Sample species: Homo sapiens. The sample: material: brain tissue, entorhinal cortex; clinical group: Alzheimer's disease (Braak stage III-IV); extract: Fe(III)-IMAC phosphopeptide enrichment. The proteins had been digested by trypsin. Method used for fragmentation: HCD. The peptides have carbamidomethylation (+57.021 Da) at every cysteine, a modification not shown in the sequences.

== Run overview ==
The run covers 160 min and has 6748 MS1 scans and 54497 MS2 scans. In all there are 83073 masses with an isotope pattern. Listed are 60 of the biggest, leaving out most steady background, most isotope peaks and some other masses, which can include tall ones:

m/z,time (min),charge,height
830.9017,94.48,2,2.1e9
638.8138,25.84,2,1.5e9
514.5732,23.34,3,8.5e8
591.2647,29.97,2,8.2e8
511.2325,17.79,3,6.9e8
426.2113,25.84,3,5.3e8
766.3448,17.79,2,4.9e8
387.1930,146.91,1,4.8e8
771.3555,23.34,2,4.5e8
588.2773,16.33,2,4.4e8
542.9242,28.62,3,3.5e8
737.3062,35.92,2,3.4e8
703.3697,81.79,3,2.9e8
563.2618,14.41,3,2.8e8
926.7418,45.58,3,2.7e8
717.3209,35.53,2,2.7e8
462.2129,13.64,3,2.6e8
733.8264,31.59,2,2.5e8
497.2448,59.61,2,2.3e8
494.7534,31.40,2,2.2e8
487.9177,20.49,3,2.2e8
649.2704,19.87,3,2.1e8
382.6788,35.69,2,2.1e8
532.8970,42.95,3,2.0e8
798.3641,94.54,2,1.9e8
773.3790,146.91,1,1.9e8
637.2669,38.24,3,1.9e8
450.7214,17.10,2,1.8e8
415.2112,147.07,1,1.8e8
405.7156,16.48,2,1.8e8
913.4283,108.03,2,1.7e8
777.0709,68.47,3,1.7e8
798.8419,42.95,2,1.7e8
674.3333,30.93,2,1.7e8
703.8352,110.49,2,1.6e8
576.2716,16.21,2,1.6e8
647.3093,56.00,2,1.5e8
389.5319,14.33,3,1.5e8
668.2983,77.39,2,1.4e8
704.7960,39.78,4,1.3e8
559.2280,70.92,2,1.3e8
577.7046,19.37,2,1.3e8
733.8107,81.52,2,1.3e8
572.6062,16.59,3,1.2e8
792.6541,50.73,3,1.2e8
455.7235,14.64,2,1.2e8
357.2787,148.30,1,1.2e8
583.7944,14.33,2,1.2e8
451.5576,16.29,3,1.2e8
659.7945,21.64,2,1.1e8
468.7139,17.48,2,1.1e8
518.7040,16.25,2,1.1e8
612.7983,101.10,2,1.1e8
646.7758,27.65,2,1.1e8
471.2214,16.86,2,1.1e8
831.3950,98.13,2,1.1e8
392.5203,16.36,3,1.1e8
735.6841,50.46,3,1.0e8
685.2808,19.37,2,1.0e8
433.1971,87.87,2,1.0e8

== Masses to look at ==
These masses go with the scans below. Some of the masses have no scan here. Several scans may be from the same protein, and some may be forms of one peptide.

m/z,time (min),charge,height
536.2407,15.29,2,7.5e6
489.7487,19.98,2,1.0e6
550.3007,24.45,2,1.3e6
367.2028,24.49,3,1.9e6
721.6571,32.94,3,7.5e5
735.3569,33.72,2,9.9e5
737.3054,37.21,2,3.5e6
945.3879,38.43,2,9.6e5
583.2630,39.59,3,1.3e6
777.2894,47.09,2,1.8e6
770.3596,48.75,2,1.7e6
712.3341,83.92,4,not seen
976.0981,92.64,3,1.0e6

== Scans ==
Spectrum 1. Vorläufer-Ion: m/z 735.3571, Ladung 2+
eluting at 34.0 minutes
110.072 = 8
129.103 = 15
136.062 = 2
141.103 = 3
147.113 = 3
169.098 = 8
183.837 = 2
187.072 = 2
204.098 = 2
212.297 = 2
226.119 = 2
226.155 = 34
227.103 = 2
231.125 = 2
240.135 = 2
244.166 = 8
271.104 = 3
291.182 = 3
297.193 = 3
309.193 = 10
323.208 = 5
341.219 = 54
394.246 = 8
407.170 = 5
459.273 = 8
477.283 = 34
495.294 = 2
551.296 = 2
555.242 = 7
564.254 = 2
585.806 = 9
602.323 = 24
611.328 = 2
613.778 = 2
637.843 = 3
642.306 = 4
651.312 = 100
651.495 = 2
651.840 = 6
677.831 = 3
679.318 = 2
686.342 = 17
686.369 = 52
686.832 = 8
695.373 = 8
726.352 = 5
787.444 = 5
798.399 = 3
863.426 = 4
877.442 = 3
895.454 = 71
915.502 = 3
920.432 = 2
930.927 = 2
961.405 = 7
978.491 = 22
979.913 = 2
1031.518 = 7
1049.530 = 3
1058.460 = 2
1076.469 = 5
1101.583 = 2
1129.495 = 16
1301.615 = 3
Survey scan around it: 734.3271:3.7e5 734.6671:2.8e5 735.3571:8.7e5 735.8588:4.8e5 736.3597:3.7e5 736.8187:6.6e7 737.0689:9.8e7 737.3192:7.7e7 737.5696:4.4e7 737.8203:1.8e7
Assignments:
147.113 y1 +K
244.166 y2 +P
341.219 y3 +P
798.399 y8
895.454 y9 +P
1076.469 y10 +T[+79.9663]
1301.615 y12 +PK
651.312 y12++
686.832 y13++ +A
169.098 b2 +PA
394.246 b4 +PK
1129.495 b11
613.778 b12++ +P
129.103 y1-H2O
226.155 y2-H2O
323.208 y3-H2O
877.442 y9-H2O
978.491 y10-H3PO4
1058.460 y10-H2O
602.323 y12-H3PO4++
642.306 y12-H2O++
637.843 y13-H3PO4++
677.831 y13-H2O++
477.283 b5-H3PO4
1031.518 b11-H3PO4
141.103 a2
686.369 parent-H3PO4++
726.352 parent-H2O++
187.072 int GE
227.103 int EP
297.193 int APK
407.170 int PKT[+79.9663]
555.242 int PPSSGE
Suggested sequence: PAPKT[+79.9663]PPSSGEPPK, very strong, 99%
From: Microtubule-associated protein tau (MAPT, P10636)

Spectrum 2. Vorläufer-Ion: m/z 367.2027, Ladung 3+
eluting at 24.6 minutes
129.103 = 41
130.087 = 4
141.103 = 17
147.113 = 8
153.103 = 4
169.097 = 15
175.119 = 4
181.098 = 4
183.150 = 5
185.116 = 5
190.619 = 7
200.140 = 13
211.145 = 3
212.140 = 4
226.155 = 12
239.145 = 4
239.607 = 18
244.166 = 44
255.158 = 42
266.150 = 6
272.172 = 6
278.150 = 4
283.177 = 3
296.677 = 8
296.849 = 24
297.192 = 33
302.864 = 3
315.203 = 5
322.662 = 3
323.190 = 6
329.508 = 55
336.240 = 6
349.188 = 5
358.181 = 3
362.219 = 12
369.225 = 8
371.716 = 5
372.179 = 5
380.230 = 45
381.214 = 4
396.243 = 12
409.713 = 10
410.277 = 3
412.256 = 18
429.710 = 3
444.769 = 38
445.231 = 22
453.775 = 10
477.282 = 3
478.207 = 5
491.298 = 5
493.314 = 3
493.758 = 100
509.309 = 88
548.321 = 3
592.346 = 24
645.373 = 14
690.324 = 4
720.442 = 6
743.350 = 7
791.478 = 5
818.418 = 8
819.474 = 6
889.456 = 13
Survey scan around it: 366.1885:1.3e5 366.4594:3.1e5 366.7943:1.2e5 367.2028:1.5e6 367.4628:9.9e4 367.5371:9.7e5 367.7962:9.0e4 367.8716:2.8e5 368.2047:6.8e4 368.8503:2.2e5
Assignments:
147.113 y1 +K
244.166 y2 +P
315.203 y3 +A
412.256 y4 +P
509.309 y5 +P
255.158 y5++
690.324 y6 +T[+79.9663]
818.418 y7 +K
409.713 y7++
889.456 y8 +A
445.231 y8++
493.758 y9++ +P
329.508 y9+++
211.145 b2 +IP
410.277 b4 +AK
129.103 y1-H2O
130.087 y1-NH3
226.155 y2-H2O
297.192 y3-H2O
592.346 y6-H3PO4
296.677 y6-H3PO4++
720.442 y7-H3PO4
791.478 y8-H3PO4
396.243 y8-H3PO4++
444.769 y9-H3PO4++
493.314 b5-H3PO4
183.150 a2
141.103 int PA-CO
169.097 int PA
200.140 int AK
266.150 int PPA
478.207 int PAKT[+79.9663]
Suggested sequence: IPAKT[+79.9663]PPAPK, very strong, 99%
From: Microtubule-associated protein tau (MAPT, P10636)

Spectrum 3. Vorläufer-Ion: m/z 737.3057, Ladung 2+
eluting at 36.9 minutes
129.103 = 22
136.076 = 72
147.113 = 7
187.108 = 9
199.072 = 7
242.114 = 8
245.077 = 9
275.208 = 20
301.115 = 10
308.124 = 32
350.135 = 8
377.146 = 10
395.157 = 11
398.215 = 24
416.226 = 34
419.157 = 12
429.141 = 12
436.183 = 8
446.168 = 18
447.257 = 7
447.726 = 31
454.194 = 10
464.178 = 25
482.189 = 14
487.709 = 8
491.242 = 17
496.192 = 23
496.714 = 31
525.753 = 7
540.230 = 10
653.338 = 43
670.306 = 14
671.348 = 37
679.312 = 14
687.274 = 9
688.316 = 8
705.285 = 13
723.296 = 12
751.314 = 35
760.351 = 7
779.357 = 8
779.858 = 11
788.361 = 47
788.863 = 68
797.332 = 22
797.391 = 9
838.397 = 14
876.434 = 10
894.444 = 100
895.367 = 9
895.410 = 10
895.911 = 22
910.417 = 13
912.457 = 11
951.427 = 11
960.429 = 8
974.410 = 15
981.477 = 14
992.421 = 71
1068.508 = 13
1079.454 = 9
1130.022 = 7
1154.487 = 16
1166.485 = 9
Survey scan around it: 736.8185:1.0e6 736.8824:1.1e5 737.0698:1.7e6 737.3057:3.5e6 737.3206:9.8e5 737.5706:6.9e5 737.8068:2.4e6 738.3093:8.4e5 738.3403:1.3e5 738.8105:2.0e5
Assignments:
496.192 y4
751.314 y7 +PGT
895.367 y9 +GS
992.421 y10 +P
496.714 y10++
1079.454 y11 +S
540.230 y11++
1166.485 y12 +S
308.124 b3 +SGY
395.157 b4 +S
482.189 b5 +S
723.296 b8 +PGS
398.215 y4-H3PO4
653.338 y7-H3PO4
797.391 y9-H3PO4
894.444 y10-H3PO4
974.410 y10-H2O
447.726 y10-H3PO4++
487.709 y10-H2O++
981.477 y11-H3PO4
491.242 y11-H3PO4++
1068.508 y12-H3PO4
377.146 b4-H2O
464.178 b5-H2O
705.285 b8-H2O
454.194 a5
688.316 parent-H3PO4++
242.114 int SPG
136.076 imm. Y
Suggested sequence: SGYSSPGSPGTPGS[+79.9663]R, weak, 60%; else SGYSSPGSPGT[+79.9663]PGSR, very weak, 25%
From: Microtubule-associated protein tau (MAPT, P10636)

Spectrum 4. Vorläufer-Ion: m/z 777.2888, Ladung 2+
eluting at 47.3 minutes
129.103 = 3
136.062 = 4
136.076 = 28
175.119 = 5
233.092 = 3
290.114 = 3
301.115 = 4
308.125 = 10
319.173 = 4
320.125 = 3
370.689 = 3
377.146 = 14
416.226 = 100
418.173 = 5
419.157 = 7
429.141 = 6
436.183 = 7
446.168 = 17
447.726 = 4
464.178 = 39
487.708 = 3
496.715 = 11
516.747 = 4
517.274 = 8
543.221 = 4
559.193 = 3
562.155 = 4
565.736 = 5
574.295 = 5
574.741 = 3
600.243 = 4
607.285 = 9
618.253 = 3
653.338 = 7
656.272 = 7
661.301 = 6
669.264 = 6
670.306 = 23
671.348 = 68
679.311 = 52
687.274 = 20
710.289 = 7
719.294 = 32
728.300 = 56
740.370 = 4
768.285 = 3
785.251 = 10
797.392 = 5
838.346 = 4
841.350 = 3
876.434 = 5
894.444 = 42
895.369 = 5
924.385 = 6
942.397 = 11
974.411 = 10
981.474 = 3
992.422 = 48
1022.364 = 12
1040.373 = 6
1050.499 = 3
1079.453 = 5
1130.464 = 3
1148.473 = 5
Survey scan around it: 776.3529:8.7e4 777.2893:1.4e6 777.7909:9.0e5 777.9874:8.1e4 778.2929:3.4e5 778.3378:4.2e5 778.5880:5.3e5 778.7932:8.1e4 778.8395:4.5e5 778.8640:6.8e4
Assignments:
175.119 y1 +R
319.173 y3 +GS
416.226 y4 +P
517.274 y5 +T
574.295 y6 +G
671.348 y7 +P
838.346 y8 +S[+79.9663]
895.369 y9 +G
992.422 y10 +P
496.715 y10++
1079.453 y11 +S
308.125 b3 +SGY
562.155 b5 +S[+79.9663]S
653.338 y7-H2O
740.370 y8-H3PO4
370.689 y8-H3PO4++
797.392 y9-H3PO4
894.444 y10-H3PO4
974.411 y10-H2O
447.726 y10-H3PO4++
487.708 y10-H2O++
981.474 y11-H3PO4
1148.473 y12-H3PO4
574.741 y12-H3PO4++
656.272 y13-H3PO4++
290.114 b3-H2O
377.146 b4-H3PO4
464.178 b5-H3PO4
618.253 b7-H3PO4
785.251 b8-H3PO4
1040.373 b11-H3PO4
728.300 parent-H3PO4++
768.285 parent-H2O++
136.076 imm. Y
Suggested sequence: SGYS[+79.9663]SPGS[+79.9663]PGTPGSR, very strong, 99%
From: Microtubule-associated protein tau (MAPT, P10636)

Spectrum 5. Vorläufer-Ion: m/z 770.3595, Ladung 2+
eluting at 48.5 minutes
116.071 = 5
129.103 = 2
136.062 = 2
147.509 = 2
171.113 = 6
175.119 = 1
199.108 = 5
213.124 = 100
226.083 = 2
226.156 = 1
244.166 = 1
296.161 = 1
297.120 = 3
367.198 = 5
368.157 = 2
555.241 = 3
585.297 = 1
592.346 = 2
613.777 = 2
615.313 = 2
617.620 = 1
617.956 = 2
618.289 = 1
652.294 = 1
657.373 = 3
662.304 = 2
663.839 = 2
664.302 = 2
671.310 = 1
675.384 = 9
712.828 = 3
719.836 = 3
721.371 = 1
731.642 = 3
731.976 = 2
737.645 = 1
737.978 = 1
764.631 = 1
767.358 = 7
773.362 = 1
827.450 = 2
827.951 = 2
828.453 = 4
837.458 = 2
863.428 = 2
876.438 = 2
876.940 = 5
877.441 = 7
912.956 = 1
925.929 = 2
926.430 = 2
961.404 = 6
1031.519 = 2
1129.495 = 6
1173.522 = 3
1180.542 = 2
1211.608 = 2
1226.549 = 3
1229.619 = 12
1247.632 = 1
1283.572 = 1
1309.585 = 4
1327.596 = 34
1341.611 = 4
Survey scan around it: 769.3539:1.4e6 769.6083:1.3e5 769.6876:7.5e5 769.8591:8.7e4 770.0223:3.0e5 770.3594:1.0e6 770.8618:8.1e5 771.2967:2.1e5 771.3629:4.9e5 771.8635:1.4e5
Assignments:
116.071 y1 +P
213.124 y2 +P
767.358 y8
1173.522 y11 +PKT[+79.9663]
1341.611 y13 +PA
671.310 y13++
719.836 y14++ +P
199.108 b2 +TP
296.161 b3 +P
367.198 b4 +A
592.346 b6 +PK
773.362 b7 +T[+79.9663]
1327.596 b13
664.302 b13++
712.828 b14++ +P
555.241 y6-H2O
652.294 y7-H2O
1226.549 y12-H2O
613.777 y12-H2O++
662.304 y13-H2O++
675.384 b7-H3PO4
1180.542 b12-H2O
1229.619 b13-H3PO4
1309.585 b13-H2O
615.313 b13-H3PO4++
663.839 b14-H3PO4++
171.113 a2
721.371 parent-H3PO4++
226.156 int PK
Suggested sequence: TPPAPKT[+79.9663]PPSSGEPP, very strong, 99%
From: Microtubule-associated protein tau (MAPT, P10636)

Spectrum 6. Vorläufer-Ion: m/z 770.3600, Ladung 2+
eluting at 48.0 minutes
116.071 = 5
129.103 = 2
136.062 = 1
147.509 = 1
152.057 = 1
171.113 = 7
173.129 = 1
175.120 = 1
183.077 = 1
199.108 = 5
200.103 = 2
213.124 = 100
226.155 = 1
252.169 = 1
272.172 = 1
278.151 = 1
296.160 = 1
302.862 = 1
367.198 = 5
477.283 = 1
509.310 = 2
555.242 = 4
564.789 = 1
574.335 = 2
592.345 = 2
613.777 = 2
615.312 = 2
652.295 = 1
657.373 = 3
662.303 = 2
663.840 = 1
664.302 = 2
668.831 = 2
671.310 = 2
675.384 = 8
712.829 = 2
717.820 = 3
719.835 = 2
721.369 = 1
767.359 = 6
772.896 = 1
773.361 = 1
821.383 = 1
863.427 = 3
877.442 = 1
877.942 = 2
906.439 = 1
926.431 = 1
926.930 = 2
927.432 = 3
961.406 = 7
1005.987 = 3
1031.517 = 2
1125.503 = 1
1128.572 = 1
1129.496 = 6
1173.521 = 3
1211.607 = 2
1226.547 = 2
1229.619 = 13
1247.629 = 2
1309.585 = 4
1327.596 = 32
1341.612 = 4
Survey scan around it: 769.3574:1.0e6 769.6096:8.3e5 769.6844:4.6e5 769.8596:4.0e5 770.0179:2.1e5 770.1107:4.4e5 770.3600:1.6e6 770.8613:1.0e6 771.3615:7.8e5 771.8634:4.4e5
Same precursor as scan 5. The peaks in common include scan 5's b14++, y1, y2, y8, y11, y13, y13++ and y14++.
Assignments:
116.071 y1 +P
213.124 y2 +P
767.359 y8
1173.521 y11 +PKT[+79.9663]
1341.612 y13 +PA
671.310 y13++
719.835 y14++ +P
199.108 b2 +TP
296.160 b3 +P
367.198 b4 +A
592.345 b6 +PK
773.361 b7 +T[+79.9663]
1327.596 b13
664.302 b13++
712.829 b14++ +P
555.242 y6-H2O
652.295 y7-H2O
1226.547 y12-H2O
613.777 y12-H2O++
662.303 y13-H2O++
278.151 b3-H2O
574.335 b6-H2O
675.384 b7-H3PO4
1229.619 b13-H3PO4
1309.585 b13-H2O
615.312 b13-H3PO4++
663.840 b14-H3PO4++
171.113 a2
721.369 parent-H3PO4++
226.155 int PK
Suggested sequence: TPPAPKT[+79.9663]PPSSGEPP, very strong, 99%
From: Microtubule-associated protein tau (MAPT, P10636)

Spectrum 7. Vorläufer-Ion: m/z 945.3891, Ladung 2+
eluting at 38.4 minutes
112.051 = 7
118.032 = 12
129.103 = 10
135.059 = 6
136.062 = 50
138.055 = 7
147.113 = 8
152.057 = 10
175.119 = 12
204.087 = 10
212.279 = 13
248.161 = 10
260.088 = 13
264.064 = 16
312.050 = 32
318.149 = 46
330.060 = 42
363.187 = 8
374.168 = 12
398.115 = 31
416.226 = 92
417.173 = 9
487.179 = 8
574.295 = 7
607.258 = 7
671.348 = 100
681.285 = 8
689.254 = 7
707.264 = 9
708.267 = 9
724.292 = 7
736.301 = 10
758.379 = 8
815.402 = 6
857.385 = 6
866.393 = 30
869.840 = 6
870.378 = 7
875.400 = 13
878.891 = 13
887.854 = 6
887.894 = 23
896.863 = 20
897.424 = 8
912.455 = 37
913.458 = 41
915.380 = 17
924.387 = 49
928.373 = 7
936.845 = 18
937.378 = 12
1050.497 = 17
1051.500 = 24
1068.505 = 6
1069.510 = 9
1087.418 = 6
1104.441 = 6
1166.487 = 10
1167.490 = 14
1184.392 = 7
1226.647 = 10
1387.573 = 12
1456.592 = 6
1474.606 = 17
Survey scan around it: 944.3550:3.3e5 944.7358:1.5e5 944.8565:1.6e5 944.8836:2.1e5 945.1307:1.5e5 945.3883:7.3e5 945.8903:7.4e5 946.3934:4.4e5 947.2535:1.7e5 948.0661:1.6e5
Assignments:
175.119 y1 +R
416.226 y4 +PGS
574.295 y6 +GT
671.348 y7 +P
758.379 y8 +S
815.402 y9 +G
912.455 y10 +P
1166.487 y12 +SS[+79.9663]
260.088 b3 +SGD
1068.505 y12-H3PO4
913.458 y10 isotope
1069.510 y12-H3PO4 isotope
1167.490 y12 isotope
Suggested sequence: SGDRSGYSS[+79.9663]PGSPGTPGSR isolated at M+1, moderate, 75%; else SGDRSGYS[+79.9663]SPGSPGTPGSR isolated at M+1, very weak, 15%
From: Microtubule-associated protein tau (MAPT, P10636)

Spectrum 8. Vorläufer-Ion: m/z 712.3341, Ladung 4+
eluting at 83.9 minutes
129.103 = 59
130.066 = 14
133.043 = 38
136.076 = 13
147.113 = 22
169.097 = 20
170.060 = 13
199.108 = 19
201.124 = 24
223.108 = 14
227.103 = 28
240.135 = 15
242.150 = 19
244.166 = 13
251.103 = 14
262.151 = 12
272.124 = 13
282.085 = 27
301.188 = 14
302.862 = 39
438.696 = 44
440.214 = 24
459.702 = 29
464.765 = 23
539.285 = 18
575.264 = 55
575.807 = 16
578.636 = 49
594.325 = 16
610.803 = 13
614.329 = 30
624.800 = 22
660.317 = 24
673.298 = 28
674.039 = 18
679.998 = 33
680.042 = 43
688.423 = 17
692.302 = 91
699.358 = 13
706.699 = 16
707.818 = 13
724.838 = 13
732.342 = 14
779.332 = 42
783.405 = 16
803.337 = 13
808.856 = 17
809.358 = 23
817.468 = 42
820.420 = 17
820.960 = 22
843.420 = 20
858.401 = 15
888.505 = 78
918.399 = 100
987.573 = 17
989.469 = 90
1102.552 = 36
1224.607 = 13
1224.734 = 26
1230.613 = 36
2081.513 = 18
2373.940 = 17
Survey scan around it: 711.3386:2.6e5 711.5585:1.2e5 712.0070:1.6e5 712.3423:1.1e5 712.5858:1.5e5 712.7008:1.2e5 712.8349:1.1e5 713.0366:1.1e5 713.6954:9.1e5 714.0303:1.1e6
Assignments:
147.113 y1 +K
244.166 y2 +P
692.302 y6
918.399 y8 +PE
459.702 y8++
673.298 y12++
808.856 y15++ +PSS
779.332 b8
438.696 b9++ +P
989.469 b10 +L
1102.552 b11 +I
1230.613 b12 +Q
129.103 y1-H2O
594.325 y6-H3PO4
803.337 y7-H2O
820.420 y8-H3PO4
272.124 int PSS
440.214 int PTPGS
539.285 int PSSPAV
133.043 imm. C(cam)
809.358 y15++ isotope
Suggested sequence: HPTPGSSDPLIQPSSPAVCPEPPSS[+79.9663]PK, moderate, 65%; else HPTPGSSDPLIQPSSPAVCPEPPS[+79.9663]SPK, very weak, 20%
From: Microtubule-associated protein tau (MAPT, P10636)

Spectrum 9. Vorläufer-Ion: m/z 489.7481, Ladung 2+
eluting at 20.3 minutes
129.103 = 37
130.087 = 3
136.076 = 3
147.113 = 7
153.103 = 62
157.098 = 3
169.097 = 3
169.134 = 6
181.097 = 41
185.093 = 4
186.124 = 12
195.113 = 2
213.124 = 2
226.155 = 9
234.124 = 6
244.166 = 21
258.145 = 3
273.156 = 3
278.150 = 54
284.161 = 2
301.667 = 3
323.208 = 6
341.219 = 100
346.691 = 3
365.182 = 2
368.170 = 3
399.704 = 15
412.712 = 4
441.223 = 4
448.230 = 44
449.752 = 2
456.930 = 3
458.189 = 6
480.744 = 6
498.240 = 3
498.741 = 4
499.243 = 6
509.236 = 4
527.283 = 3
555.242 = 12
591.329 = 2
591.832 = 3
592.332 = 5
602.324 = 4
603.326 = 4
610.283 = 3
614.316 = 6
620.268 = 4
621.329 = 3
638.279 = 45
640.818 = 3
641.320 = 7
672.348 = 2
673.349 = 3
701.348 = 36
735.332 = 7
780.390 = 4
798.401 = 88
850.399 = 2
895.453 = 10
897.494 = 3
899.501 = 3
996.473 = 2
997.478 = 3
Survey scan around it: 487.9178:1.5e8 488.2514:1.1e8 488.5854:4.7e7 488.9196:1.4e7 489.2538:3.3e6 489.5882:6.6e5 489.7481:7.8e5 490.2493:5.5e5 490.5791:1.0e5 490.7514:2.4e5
Compared with scan 1, the neutral mass is about 491.22 Da lighter. Recurring here: that scan's y1, y2, y3, y8 and y9. Moved by the same mass: scan 1's b11 to 638.279 (b7 here).
Assignments:
147.113 y1 +K
244.166 y2 +P
341.219 y3 +P
527.283 y5 +GE
614.316 y6 +S
701.348 y7 +S
798.401 y8 +P
399.704 y8++
895.453 y9 +P
448.230 y9++
181.097 b2 +T[-18.0106]P
278.150 b3 +P
365.182 b4 +S
509.236 b6 +SG
638.279 b7 +E
735.332 b8 +P
129.103 y1-H2O
130.087 y1-NH3
226.155 y2-H2O
323.208 y3-H2O
780.390 y8-H2O
620.268 b7-H2O
153.103 a2
610.283 a7
480.744 parent-H2O++
157.098 int PS-CO
185.093 int PS
195.113 int PP
458.189 int PSSGE
555.242 int PPSSGE
Suggested sequence: T[-18.0106]PPSSGEPPK, strong, 90%
From: Microtubule-associated protein tau (MAPT, P10636)

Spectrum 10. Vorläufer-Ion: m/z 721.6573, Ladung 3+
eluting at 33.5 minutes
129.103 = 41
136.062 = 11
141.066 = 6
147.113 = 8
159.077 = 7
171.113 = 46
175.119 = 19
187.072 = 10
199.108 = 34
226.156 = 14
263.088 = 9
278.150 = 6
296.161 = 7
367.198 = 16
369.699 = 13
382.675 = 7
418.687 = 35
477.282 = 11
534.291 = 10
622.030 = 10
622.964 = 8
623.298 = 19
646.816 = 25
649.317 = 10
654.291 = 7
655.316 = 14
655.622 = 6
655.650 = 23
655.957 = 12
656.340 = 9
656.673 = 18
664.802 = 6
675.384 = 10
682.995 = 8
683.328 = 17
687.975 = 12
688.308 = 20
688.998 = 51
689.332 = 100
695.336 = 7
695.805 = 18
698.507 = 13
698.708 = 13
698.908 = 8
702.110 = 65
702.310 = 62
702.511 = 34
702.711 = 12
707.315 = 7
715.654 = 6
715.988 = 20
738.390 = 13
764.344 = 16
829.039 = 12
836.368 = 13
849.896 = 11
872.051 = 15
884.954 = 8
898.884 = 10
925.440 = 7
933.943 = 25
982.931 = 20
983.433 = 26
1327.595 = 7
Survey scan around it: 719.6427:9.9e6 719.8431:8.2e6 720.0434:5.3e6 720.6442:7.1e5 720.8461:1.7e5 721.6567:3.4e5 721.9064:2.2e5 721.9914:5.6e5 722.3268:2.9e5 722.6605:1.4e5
Against scan 6, this peptide measures about 623.24 Da heavier. The peaks in common include that scan's b2, b3, b4 and b13. Moved by the same mass, divided by the ion's charge: scan 6's y2 to 836.368 (y7 here), y13++ to 982.931 (y18++ here).
Assignments:
175.119 y1 +R
836.368 y7
418.687 y7++
695.805 y13++
898.884 y16++ +PKT[+79.9663]
982.931 y18++ +PA
655.622 y18+++
687.975 y19+++ +P
199.108 b2 +TP
296.161 b3 +P
367.198 b4 +A
1327.595 b13
738.390 y7-H3PO4
369.699 y7-H3PO4++
646.816 y13-H3PO4++
849.896 y16-H3PO4++
933.943 y18-H3PO4++
278.150 b3-H2O
675.384 b7-H3PO4
171.113 a2
688.998 parent-H3PO4+++
715.654 parent-H2O+++
715.988 parent-NH3+++
688.308 int PKT[+79.9663]PPS
655.957 y18+++ isotope
689.332 parent-H3PO4+++ isotope
983.433 y18++ isotope
Suggested sequence: TPPAPKT[+79.9663]PPSSGEPPKS[+79.9663]GDR, strong, 90%
From: Microtubule-associated protein tau (MAPT, P10636)

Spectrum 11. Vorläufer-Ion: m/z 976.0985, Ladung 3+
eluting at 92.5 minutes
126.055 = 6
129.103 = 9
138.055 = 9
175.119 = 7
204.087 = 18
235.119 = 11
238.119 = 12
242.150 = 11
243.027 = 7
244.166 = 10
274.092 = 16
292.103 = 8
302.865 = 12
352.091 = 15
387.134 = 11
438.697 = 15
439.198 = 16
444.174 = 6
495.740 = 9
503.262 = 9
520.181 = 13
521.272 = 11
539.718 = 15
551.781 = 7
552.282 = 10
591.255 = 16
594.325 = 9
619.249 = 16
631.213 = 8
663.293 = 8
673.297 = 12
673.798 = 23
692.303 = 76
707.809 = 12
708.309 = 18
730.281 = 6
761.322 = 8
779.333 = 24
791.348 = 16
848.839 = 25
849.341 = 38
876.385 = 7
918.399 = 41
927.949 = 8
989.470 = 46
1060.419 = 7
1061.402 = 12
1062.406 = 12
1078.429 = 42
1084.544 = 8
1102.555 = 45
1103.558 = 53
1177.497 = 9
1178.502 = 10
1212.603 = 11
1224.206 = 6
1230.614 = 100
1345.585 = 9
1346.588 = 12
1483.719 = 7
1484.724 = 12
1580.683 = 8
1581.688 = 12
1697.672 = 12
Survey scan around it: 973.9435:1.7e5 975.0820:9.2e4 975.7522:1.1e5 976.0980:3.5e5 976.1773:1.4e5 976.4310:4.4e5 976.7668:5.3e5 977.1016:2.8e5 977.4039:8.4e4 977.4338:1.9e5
Assignments:
244.166 y2 +PK
692.303 y6
918.399 y8 +PE
1078.429 y9 +C
539.718 y9++
1177.497 y10 +V
1345.585 y12 +PA
673.297 y12++
848.839 y15++ +PSS[+79.9663]
1346.588 y25++
235.119 b2 +HP
779.333 b8
876.385 b9 +P
438.697 b9++
989.470 b10 +L
1102.555 b11 +I
551.781 b11++
1230.614 b12 +Q
1581.688 b15 +PSS[+79.9663]
791.348 b15++
129.103 y1-H2O
594.325 y6-H3PO4
1060.419 y9-H2O
1061.402 y9-NH3
707.809 y13-H3PO4++
761.322 b8-H2O
1084.544 b11-H2O
1212.603 b12-H2O
1483.719 b15-H3PO4
242.150 int IQ
352.091 int PSS[+79.9663]
387.134 int CPE
444.174 int PGSSD
520.181 int PSS[+79.9663]PA
619.249 int PSS[+79.9663]PAV
439.198 b9++ isotope
708.309 y13-H3PO4++ isotope
849.341 y15++ isotope
1062.406 y9-NH3 isotope
1103.558 b11 isotope
1178.502 y10 isotope
1484.724 b15-H3PO4 isotope
Suggested sequence: HPTPGSSDPLIQPSS[+79.9663]PAVCPEPPSS[+79.9663]PK, moderate, 65%; else HPTPGSSDPLIQPSS[+79.9663]PAVCPEPPS[+79.9663]SPK, very weak, 20%; else HPTPGSSDPLIQPS[+79.9663]SPAVCPEPPSS[+79.9663]PK, very weak, 5%
From: Microtubule-associated protein tau (MAPT, P10636)

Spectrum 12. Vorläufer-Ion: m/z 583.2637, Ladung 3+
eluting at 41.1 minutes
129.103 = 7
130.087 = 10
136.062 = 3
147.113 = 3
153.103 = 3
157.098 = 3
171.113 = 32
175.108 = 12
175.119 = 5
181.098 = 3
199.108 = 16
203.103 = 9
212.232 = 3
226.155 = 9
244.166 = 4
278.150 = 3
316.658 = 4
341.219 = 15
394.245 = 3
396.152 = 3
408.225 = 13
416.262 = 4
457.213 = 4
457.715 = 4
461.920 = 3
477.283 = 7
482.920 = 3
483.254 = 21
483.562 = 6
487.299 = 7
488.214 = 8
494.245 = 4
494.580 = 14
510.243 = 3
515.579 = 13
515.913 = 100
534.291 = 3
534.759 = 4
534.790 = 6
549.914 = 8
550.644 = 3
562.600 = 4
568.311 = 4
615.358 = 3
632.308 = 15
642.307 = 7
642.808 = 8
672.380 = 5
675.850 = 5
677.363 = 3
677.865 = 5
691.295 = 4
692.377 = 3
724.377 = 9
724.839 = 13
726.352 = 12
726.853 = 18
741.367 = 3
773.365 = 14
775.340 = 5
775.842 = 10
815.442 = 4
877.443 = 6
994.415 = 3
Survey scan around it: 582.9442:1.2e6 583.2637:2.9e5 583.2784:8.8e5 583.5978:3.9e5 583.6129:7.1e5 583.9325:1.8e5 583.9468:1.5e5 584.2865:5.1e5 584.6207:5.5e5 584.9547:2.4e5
Compared with scan 6, this peptide measures about 208.06 Da heavier. Recurring here: that scan's b2 and b7. Shifted by that mass, divided by the ion's charge: scan 6's y13++ to 775.340 (y14++ here).
Assignments:
147.113 y1 +K
244.166 y2 +P
341.219 y3 +P
171.113 y3++
488.214 y9++
691.295 y12++ +PKT[+79.9663]
775.340 y14++ +PA
199.108 b2 +TP
773.365 b7
129.103 y1-H2O
130.087 y1-NH3
226.155 y2-H2O
877.443 y9-H3PO4
642.307 y12-H3PO4++
726.352 y14-H3PO4++
181.098 b2-H2O
278.150 b3-H2O
394.245 int PAPK
642.808 y12-H3PO4++ isotope
726.853 y14-H3PO4++ isotope
775.842 y14++ isotope
Suggested sequence: TPPAPKT[+79.9663]PPSS[+79.9663]GEPPK, weak, 50%; else TPPAPKT[+79.9663]PPS[+79.9663]SGEPPK, weak, 40%
From: Microtubule-associated protein tau (MAPT, P10636)

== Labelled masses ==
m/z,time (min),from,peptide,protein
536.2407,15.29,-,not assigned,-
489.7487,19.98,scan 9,T[-18.0106]PPSSGEPPK,MAPT
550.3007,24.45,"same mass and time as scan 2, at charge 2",IPAKT[+79.9663]PPAPK,MAPT
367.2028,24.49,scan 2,IPAKT[+79.9663]PPAPK,MAPT
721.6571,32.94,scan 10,TPPAPKT[+79.9663]PPSSGEPPKS[+79.9663]GDR,MAPT
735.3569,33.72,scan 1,PAPKT[+79.9663]PPSSGEPPK,MAPT
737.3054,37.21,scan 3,SGYSSPGSPGTPGS[+79.9663]R (site uncertain),MAPT
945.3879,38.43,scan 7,SGDRSGYSS[+79.9663]PGSPGTPGSR isolated at M+1 (site uncertain),MAPT
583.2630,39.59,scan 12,TPPAPKT[+79.9663]PPSS[+79.9663]GEPPK (site uncertain),MAPT
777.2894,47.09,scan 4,SGYS[+79.9663]SPGS[+79.9663]PGTPGSR,MAPT
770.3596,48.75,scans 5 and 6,TPPAPKT[+79.9663]PPSSGEPP,MAPT
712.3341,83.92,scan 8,HPTPGSSDPLIQPSSPAVCPEPPSS[+79.9663]PK (site uncertain),MAPT
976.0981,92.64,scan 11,HPTPGSSDPLIQPSS[+79.9663]PAVCPEPPSS[+79.9663]PK (site uncertain),MAPT

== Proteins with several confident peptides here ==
- Scans 1, 2, 3, 4, 5, 6, 7, 8, 9, 10, 11 and 12: 9 peptides of Microtubule-associated protein tau (MAPT, P10636). These scans cover residues 414-440 and 488-526 of its 758 residues.